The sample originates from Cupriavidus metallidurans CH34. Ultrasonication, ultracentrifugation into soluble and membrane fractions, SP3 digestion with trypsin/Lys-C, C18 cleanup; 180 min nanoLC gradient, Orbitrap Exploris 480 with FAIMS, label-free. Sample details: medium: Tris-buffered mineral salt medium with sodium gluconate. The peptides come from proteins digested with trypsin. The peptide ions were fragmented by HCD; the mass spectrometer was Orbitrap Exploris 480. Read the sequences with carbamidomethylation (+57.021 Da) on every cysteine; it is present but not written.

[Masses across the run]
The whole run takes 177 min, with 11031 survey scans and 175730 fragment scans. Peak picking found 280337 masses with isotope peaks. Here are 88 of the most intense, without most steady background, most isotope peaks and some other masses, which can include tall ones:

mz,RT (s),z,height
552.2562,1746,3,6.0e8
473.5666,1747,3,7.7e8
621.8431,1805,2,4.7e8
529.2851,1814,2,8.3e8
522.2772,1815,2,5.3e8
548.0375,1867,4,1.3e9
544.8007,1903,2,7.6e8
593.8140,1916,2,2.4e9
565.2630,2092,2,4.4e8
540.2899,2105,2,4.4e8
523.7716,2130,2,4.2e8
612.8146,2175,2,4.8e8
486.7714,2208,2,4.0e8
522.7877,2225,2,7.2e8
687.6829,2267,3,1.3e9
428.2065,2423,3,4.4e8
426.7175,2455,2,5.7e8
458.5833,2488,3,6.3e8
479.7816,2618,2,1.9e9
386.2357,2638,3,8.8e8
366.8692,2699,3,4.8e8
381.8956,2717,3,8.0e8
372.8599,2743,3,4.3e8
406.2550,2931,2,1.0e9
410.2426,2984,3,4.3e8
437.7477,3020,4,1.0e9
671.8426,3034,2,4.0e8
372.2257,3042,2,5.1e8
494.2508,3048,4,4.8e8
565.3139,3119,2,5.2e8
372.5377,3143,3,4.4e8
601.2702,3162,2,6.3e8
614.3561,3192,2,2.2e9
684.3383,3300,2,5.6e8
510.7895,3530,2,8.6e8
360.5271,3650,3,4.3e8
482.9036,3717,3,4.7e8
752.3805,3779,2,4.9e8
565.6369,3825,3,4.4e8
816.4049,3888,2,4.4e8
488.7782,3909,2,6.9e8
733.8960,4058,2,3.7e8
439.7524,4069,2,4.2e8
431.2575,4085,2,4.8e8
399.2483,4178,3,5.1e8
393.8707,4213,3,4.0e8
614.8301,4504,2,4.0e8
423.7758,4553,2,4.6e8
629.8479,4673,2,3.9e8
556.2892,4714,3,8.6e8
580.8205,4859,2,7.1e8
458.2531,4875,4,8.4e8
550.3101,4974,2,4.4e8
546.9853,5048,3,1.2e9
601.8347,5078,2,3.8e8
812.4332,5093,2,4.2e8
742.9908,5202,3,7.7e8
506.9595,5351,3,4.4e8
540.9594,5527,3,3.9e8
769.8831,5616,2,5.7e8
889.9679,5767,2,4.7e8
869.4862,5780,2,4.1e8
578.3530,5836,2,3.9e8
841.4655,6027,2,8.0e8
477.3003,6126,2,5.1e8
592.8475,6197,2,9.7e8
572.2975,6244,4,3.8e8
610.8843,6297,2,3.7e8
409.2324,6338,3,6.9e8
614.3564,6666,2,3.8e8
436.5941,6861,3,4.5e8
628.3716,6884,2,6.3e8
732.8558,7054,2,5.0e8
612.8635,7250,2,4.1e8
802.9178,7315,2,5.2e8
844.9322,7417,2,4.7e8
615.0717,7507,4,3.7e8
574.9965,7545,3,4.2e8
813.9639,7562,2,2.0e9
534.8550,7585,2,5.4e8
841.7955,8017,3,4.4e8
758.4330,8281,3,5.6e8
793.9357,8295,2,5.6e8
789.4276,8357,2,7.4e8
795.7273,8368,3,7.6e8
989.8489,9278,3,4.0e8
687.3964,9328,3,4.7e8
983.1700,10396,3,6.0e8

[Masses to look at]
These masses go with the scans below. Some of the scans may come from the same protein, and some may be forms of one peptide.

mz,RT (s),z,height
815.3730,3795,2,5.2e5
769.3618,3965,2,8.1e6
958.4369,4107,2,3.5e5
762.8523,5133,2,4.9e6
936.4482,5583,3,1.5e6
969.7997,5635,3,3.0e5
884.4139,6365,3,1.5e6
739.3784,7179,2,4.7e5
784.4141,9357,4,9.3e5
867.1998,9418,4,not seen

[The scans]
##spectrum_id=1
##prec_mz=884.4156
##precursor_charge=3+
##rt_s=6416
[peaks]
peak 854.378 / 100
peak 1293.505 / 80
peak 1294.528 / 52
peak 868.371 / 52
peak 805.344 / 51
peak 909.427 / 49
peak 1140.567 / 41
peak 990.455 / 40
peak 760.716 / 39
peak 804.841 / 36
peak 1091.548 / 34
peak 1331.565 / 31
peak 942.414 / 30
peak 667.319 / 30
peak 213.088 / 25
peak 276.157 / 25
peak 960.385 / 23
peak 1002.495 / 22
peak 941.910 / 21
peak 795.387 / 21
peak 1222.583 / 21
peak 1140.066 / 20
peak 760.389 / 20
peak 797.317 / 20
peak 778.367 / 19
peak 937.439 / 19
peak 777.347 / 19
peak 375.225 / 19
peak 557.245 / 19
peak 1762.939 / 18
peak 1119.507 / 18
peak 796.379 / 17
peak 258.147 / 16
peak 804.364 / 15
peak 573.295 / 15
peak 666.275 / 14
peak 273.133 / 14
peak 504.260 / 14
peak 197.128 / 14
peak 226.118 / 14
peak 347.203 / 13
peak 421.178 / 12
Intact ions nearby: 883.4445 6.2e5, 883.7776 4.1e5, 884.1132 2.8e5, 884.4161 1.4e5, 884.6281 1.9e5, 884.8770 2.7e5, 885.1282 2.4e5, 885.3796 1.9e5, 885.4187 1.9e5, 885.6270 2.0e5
Labelled peaks: 778.367 [y6], 990.455 [y8], 1119.507 [y9], 1331.565 [y11], 666.275 [y11^2+], 573.295 [b6]
Likeliest peptide: GAIPYAYTANLGQPDEPDYDDIPR, probability 60%

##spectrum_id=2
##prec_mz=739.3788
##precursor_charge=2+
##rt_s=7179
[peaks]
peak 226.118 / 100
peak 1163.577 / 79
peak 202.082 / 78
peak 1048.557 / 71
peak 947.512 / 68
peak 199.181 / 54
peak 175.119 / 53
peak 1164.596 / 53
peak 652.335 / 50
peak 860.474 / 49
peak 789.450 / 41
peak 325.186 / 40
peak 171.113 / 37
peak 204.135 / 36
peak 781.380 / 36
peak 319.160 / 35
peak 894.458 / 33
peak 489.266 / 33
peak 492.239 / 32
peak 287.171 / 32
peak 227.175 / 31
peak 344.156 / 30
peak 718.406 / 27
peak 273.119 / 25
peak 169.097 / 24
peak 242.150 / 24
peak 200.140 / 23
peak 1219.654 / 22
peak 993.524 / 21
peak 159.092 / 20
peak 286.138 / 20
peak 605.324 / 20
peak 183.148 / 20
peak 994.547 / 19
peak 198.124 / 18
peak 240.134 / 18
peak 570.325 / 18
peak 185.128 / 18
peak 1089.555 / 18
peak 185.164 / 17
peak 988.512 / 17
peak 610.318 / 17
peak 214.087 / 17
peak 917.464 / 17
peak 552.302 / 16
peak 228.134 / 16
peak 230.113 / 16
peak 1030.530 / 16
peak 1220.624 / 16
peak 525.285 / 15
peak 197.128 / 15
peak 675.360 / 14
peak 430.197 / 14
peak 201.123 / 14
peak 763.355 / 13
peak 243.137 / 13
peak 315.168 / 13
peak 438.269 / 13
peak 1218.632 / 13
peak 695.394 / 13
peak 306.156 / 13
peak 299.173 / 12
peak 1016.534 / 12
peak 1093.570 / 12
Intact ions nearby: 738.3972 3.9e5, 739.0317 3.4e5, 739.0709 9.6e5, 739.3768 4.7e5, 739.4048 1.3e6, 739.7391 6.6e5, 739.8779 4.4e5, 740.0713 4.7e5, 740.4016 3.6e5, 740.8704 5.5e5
Labelled peaks: 175.119 [y1], 306.156 [y2], 492.239 [y3], 605.324 [y4], 718.406 [y5], 789.450 [y6], 860.474 [y7], 947.512 [y8], 1048.557 [y9], 1163.577 [y10], 202.082 [b3], 315.168 [b4], 430.197 [b5], 287.171 [a4], 228.134 [int. GGL], 230.113 [int. SAA], 286.138 [int. GLD], 159.092 [imm. W]
Likeliest peptide: SGGLDTSAALLWMR, probability 99%

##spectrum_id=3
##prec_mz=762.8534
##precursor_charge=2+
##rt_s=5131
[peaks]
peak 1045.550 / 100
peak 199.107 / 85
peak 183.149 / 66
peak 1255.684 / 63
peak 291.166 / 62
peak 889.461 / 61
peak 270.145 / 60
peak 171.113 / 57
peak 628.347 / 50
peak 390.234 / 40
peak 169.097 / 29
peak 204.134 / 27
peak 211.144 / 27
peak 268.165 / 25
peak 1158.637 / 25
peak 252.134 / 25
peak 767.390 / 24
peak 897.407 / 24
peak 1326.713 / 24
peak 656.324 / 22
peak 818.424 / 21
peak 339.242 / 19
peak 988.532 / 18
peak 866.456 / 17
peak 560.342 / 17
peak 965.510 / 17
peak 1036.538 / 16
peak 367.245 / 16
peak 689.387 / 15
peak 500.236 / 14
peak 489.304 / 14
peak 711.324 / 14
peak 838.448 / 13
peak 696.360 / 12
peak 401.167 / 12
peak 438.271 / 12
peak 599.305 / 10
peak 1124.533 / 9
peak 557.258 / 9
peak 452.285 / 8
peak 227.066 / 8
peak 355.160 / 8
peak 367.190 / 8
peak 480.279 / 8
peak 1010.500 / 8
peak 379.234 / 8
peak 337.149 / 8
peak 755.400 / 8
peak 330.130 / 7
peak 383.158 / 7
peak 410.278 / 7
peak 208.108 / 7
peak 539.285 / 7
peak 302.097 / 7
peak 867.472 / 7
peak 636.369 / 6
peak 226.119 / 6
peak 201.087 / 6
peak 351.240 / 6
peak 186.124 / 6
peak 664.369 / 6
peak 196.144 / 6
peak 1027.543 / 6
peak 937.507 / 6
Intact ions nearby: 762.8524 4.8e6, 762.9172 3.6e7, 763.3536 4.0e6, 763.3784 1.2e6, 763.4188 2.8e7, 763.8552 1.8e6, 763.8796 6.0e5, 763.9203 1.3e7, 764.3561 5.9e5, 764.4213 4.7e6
Labelled peaks: 539.285 [y5], 711.324 [y7], 897.407 [y8], 1010.500 [y9], 1124.533 [y10], 302.097 [b3], 401.167 [b4], 227.066 [b2-H2O], 383.158 [b4-H2O]
Likeliest peptide: EDGVNIWGDGSTFK, probability 90%
Probable co-eluting peptide: TPAPIGVAEEAVVSGK, charge 2, m/z 762.92; its peaks: 199.107 [b2], 204.134 [y2], 270.145 [b3], 291.166 [y3], 390.234 [y4], 480.279 [b5], 489.304 [y5], 560.342 [y6], 636.369 [b7], 818.424 [y8], 889.461 [y9], 988.532 [y10], 1045.550 [y11], 1158.637 [y12], 1255.684 [y13], 1326.713 [y14]

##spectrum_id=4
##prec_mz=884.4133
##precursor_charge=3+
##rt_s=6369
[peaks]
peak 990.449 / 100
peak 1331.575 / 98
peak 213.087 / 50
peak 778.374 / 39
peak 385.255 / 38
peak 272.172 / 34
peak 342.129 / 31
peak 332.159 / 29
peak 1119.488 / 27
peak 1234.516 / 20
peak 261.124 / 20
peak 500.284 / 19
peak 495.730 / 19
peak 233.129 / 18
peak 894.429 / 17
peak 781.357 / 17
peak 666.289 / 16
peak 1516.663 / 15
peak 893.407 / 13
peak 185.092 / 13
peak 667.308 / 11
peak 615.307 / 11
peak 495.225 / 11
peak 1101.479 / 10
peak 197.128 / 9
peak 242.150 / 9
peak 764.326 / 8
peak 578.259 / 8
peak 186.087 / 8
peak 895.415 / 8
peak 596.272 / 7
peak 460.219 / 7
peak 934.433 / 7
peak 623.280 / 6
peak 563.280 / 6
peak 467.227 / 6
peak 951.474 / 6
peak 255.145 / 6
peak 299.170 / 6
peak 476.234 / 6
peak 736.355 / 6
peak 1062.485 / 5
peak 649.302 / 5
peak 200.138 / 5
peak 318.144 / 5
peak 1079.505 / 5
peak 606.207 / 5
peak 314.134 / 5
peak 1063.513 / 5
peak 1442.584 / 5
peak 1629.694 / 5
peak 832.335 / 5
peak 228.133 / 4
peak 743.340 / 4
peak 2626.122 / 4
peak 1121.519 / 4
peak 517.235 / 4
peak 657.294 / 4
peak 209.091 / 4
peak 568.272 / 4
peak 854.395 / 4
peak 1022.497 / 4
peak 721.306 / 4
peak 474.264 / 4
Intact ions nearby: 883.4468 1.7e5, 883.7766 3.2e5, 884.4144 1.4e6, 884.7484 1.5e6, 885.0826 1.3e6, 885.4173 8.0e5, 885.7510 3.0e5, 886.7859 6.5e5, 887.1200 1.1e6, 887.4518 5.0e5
Labelled peaks: 272.172 [y2], 385.255 [y3], 500.284 [y4], 615.307 [y5], 778.374 [y6], 893.407 [y7], 990.449 [y8], 495.730 [y8^2+], 1119.488 [y9], 1234.516 [y10], 1331.575 [y11], 666.289 [y11^2+], 1516.663 [y13], 242.150 [b3], 736.355 [b7], 1022.497 [b10], 255.145 [y2-NH3], 1101.479 [y9-H2O], 657.294 [y11-H2O^2+], 1442.584 [y12-NH3], 721.306 [y12-H2O^2+], 185.092 [int. PD-CO], 186.087 [int. AN], 200.138 [int. NL-CO], 213.087 [int. PD], 228.133 [int. NL], 233.129 [int. PY-CO], 261.124 [int. PY], 299.170 [int. ANL], 332.159 [int. PYA], 342.129 [int. PDE], 495.225 [int. PYAY], 596.272 [int. PYAYT], 606.207 [int. PDYDD], 667.308 [int. PYAYTA]
Likeliest peptide: GAIPYAYTANLGQPDEPDYDDIPR, probability 99%

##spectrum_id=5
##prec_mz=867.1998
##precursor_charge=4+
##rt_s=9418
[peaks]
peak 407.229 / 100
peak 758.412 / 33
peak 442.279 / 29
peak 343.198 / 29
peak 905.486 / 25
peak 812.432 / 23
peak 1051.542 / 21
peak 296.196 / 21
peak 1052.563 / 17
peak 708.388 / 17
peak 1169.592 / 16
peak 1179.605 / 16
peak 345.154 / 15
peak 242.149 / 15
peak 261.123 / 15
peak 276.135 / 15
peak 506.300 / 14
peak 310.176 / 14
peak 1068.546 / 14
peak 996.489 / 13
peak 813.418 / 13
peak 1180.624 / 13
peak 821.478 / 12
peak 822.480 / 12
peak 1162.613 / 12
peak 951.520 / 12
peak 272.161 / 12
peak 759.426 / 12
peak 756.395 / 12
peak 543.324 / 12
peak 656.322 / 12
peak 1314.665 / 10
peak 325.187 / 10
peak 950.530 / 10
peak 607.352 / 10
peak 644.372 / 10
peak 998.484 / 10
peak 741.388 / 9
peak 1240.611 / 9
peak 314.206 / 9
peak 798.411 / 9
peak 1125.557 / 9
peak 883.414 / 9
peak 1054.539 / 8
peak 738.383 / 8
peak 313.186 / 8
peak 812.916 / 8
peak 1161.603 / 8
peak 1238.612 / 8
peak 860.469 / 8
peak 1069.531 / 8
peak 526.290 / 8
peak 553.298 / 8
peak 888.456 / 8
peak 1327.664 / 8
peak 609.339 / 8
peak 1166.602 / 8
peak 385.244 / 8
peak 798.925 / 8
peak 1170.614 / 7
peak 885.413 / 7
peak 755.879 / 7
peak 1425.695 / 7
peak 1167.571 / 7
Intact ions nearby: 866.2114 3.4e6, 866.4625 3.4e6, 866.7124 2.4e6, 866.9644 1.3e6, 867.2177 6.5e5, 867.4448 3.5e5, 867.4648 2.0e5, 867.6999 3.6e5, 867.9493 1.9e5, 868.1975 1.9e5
Labelled peaks: 442.279 [y4], 543.324 [y5], 272.161 [y5^2+], 644.372 [y6], 758.412 [y7], 905.486 [y8], 1068.546 [y9], 1169.592 [y10], 343.198 [b3], 526.290 [y5-NH3], 741.388 [y7-NH3], 888.456 [y8-NH3], 325.187 [b3-H2O], 242.149 [int. GIA], 276.135 [int. GAF], 313.186 [int. ALQ]
Likeliest peptide: TQLVAEGIAALQCGAFHISTAGVTYFNTTPIGR picked at isotope +1, probability 90%

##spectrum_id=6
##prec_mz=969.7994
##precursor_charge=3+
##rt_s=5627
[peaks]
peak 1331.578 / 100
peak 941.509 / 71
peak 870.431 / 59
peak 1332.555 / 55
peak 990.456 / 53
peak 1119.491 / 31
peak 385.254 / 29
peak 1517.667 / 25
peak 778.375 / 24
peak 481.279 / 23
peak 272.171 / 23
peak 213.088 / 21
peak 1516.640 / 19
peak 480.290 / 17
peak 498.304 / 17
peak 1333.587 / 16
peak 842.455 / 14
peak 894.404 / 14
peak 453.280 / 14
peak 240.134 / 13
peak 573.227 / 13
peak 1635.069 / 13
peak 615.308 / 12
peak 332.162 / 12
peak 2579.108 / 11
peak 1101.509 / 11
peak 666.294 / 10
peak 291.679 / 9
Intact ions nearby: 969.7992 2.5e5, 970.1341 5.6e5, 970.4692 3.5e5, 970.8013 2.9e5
Relative to scan 4, this peptide measures about 256.16 Da heavier. Shared peaks include that scan's y3, y5, y6, y8, y9, y11, y11^2+ and y13. Shifted by that mass: that scan's b3 to 498.304 (b5 here).
Labelled peaks: 272.171 [y2], 385.254 [y3], 615.308 [y5], 778.375 [y6], 990.456 [y8], 1119.491 [y9], 1331.578 [y11], 666.294 [y11^2+], 1516.640 [y13], 498.304 [b5], 240.134 [b2-NH3], 480.290 [b5-H2O], 481.279 [b5-NH3], 213.088 [int. PD], 332.162 [int. PYA]
Likeliest peptide: QKGAIPYAYTANLGQPDEPDYDDIPR, probability 90%

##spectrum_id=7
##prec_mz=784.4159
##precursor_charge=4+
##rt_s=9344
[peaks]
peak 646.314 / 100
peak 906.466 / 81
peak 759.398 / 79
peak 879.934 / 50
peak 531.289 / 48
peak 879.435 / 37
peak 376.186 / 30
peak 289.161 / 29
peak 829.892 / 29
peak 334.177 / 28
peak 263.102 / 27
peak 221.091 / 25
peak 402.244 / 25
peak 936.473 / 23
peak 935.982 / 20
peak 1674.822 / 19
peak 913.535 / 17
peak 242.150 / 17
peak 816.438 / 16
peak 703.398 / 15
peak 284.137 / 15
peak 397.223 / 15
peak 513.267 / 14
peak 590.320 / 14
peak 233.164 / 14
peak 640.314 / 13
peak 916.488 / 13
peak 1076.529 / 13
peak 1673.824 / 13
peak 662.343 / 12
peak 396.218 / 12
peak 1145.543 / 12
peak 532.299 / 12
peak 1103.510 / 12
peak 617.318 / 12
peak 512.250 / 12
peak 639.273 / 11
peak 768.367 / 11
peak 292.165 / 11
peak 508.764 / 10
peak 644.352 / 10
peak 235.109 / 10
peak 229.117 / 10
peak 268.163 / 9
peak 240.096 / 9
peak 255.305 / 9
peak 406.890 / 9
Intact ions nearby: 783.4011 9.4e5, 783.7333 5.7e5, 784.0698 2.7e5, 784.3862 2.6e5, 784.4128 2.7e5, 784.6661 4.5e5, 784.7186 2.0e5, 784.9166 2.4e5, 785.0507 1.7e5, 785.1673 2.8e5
Labelled peaks: 289.161 [y3], 402.244 [y4], 531.289 [y5], 646.314 [y6], 906.466 [y8], 1673.824 [y14], 221.091 [b2], 334.177 [b3], 662.343 [b6], 759.398 [b7], 816.438 [b8], 508.764 [y9-H2O^2+], 1145.543 [y10-NH3], 229.117 [int. LD], 242.150 [int. LQ], 268.163 [int. PGL], 284.137 [int. PW], 292.165 [int. YK], 376.186 [int. FID], 397.223 [int. PWL], 512.250 [int. PWLD], 768.367 [int. PWLDQQ], 1674.822 [y14 13C]
Likeliest peptide: YGLLTNPGLQIYKPWLDQQFIDELGGR, probability 90%

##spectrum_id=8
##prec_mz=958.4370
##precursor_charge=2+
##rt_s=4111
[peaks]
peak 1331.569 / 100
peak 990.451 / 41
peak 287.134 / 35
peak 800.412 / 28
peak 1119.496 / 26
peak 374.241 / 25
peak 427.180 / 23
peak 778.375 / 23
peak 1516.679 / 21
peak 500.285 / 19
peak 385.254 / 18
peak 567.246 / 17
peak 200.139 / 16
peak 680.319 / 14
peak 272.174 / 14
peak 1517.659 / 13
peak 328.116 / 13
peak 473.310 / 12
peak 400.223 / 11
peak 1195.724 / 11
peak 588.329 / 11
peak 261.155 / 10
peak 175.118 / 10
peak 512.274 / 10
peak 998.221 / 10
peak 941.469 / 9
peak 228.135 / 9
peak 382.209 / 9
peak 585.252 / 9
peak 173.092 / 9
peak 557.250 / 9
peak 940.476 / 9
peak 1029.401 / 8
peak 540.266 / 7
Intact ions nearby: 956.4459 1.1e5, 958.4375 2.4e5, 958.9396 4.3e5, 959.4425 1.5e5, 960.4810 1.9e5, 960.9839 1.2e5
Relative to scan 4, the neutral mass is about 735.36 Da lighter. Shared peaks include that scan's y2, y3, y4, y6, y8, y9, y11 and y13. Shifted by that mass: that scan's b10 to 287.134 (b3 here).
Labelled peaks: 175.118 [y1], 272.174 [y2], 385.254 [y3], 500.285 [y4], 778.375 [y6], 990.451 [y8], 1119.496 [y9], 1331.569 [y11], 1516.679 [y13], 173.092 [b2], 287.134 [b3], 400.223 [b4], 382.209 [b4-H2O], 200.139 [int. NL-CO], 228.135 [int. NL]
Likeliest peptide: TANLGQPDEPDYDDIPR, probability 99%

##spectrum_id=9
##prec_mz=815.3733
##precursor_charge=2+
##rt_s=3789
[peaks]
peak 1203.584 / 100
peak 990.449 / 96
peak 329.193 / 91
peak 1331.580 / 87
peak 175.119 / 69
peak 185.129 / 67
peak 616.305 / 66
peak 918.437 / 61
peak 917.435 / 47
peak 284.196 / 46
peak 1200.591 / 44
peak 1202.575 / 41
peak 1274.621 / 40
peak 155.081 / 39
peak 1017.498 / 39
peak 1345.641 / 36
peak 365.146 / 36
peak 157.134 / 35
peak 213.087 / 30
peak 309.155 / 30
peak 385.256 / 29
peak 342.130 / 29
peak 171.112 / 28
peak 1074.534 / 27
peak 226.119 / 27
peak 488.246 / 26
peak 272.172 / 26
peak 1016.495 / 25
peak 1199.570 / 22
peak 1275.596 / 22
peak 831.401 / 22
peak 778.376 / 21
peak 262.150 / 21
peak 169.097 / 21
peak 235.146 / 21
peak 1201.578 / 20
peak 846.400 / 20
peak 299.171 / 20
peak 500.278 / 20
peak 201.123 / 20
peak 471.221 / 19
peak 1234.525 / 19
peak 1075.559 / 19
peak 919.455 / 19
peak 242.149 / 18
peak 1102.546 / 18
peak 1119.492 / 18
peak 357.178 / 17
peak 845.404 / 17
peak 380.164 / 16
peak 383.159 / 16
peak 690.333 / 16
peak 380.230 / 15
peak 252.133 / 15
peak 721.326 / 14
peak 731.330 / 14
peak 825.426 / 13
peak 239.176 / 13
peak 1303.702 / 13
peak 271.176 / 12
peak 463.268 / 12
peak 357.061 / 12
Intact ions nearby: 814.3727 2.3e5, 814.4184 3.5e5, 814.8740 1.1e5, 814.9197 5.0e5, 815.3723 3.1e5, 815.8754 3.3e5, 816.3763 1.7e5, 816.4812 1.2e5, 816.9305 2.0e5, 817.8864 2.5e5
Compared with scan 8, this peptide measures about 286.13 Da lighter. Recurring here: that scan's y1, y2, y3, y4, y6, y8, y9 and y11.
Labelled peaks: 175.119 [y1], 272.172 [y2], 385.256 [y3], 500.278 [y4], 778.376 [y6], 990.449 [y8], 1119.492 [y9], 1234.525 [y10], 1331.580 [y11], 171.112 [b2], 299.171 [b3], 721.326 [y12-H2O^2+], 271.176 [a3], 342.130 [int. PDE]
Likeliest peptide: LGQPDEPDYDDIPR, probability 99%

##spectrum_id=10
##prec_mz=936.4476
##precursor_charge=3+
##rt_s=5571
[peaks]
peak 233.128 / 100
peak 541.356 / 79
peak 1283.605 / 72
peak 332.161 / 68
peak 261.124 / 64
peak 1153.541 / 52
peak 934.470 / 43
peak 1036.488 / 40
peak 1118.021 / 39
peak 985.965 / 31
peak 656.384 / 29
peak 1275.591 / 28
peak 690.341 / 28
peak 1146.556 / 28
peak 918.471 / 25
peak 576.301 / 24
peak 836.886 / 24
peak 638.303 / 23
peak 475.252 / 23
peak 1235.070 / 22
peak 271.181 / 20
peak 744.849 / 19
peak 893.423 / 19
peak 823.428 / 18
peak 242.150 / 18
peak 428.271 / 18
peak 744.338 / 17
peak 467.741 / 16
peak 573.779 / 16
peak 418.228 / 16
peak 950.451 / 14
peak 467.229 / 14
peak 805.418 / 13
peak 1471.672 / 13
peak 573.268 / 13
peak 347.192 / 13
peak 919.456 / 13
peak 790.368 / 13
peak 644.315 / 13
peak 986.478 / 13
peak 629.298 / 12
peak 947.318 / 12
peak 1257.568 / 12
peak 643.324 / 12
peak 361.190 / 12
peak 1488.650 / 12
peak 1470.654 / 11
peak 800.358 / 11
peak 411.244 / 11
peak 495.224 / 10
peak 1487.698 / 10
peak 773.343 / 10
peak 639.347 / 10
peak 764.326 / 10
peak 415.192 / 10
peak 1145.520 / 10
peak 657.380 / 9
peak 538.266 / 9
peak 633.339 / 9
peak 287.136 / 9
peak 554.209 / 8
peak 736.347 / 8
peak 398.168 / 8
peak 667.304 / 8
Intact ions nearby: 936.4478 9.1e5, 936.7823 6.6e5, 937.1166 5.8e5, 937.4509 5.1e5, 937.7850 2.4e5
Compared with scan 4, the neutral mass is about 156.10 Da heavier. Shared peaks include that scan's b3. Moved by the same mass: that scan's y2 to 428.271 (y3 here), y3 to 541.356 (y4 here), y4 to 656.384 (y5 here), y6 to 934.470 (y7 here), y8 to 1146.556 (y9 here).
Labelled peaks: 428.271 [y3], 541.356 [y4], 271.181 [y4^2+], 656.384 [y5], 934.470 [y7], 467.741 [y7^2+], 1146.556 [y9], 573.779 [y9^2+], 1275.591 [y10], 638.303 [y10^2+], 1487.698 [y12], 744.338 [y12^2+], 836.886 [y14^2+], 893.423 [y15^2+], 950.451 [y16^2+], 985.965 [y17^2+], 1036.488 [y18^2+], 1118.021 [y19^2+], 1153.541 [y20^2+], 1235.070 [y21^2+], 1283.605 [y22^2+], 242.150 [b3], 411.244 [y3-NH3], 629.298 [y10-H2O^2+], 1470.654 [y12-NH3], 233.128 [int. PY-CO], 261.124 [int. PY], 287.136 [int. TAN], 332.161 [int. PYA], 398.168 [int. YAY], 495.224 [int. PYAY], 554.209 [int. PDEPD]
Likeliest peptide: GAIPYAYTANLGQPDEPDYDDIPRR, probability 99%

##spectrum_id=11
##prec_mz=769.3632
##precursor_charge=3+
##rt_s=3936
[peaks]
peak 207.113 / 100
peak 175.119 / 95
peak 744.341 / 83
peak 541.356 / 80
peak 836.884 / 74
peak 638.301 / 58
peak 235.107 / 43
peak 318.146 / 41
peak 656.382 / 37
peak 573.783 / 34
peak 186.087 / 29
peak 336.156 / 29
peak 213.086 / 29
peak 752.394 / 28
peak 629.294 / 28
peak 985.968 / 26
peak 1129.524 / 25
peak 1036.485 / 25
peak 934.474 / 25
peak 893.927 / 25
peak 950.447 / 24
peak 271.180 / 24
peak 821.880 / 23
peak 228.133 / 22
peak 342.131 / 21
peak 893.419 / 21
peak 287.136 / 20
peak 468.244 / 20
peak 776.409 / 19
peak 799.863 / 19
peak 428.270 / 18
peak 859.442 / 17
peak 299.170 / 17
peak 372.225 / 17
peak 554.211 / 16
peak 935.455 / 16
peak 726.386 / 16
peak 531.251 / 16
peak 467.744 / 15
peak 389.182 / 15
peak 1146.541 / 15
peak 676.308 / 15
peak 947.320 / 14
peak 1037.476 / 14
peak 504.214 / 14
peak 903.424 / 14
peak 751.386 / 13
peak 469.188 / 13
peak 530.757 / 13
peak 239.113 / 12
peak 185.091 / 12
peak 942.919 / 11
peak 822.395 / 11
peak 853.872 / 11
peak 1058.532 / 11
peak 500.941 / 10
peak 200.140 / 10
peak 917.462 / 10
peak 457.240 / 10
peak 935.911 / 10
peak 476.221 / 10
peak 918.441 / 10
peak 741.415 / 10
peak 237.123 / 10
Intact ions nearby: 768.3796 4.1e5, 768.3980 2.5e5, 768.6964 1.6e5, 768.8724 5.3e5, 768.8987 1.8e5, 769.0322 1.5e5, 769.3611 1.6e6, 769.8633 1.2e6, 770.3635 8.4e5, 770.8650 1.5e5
Compared with scan 10, the neutral mass is about 501.25 Da lighter. The peaks in common include that scan's y9^2+, y10^2+, y12^2+, y14^2+, y15^2+, y16^2+, y17^2+ and y18^2+.
Labelled peaks: 175.119 [y1], 428.270 [y3], 541.356 [y4], 271.180 [y4^2+], 656.382 [y5], 934.474 [y7], 467.744 [y7^2+], 1146.541 [y9], 573.783 [y9^2+], 638.301 [y10^2+], 744.341 [y12^2+], 836.884 [y14^2+], 893.419 [y15^2+], 950.447 [y16^2+], 985.968 [y17^2+], 1036.485 [y18^2+], 235.107 [b2], 336.156 [b3], 917.462 [y7-NH3], 1129.524 [y9-NH3], 629.294 [y10-H2O^2+], 799.863 [y13-NH3^2+], 318.146 [b3-H2O], 389.182 [b4-H2O], 504.214 [b5-NH3], 207.113 [a2], 185.091 [int. PD-CO], 186.087 [int. AN], 200.140 [int. NL-CO], 213.086 [int. PD], 228.133 [int. NL], 287.136 [int. TAN], 299.170 [int. ANL], 342.131 [int. PDE], 554.211 [int. PDEPD], 893.927 [y15^2+ 13C]
Likeliest peptide: AYTANLGQPDEPDYDDIPRR, probability 99%

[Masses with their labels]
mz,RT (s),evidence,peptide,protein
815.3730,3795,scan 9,LGQPDEPDYDDIPR,argG
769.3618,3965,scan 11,AYTANLGQPDEPDYDDIPRR,argG
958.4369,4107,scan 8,TANLGQPDEPDYDDIPR,argG
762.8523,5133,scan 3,EDGVNIWGDGSTFK,argG
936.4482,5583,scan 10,GAIPYAYTANLGQPDEPDYDDIPRR,argG
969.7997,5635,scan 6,QKGAIPYAYTANLGQPDEPDYDDIPR,argG
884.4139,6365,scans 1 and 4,GAIPYAYTANLGQPDEPDYDDIPR,argG
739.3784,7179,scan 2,SGGLDTSAALLWMR,argG
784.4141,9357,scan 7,YGLLTNPGLQIYKPWLDQQFIDELGGR,argG
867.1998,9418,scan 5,TQLVAEGIAALQCGAFHISTAGVTYFNTTPIGR picked at isotope +1,argG

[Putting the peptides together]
- Scans 2, 3, 4, 5, 6, 7, 8, 9, 10 and 11: 10 peptides of Argininosuccinate synthase (argG, Q1LAP1). These scans cover residues 19-59, 75-107, 120-133 and 143-169 of its 441 residues. Scan 1 may belong here too.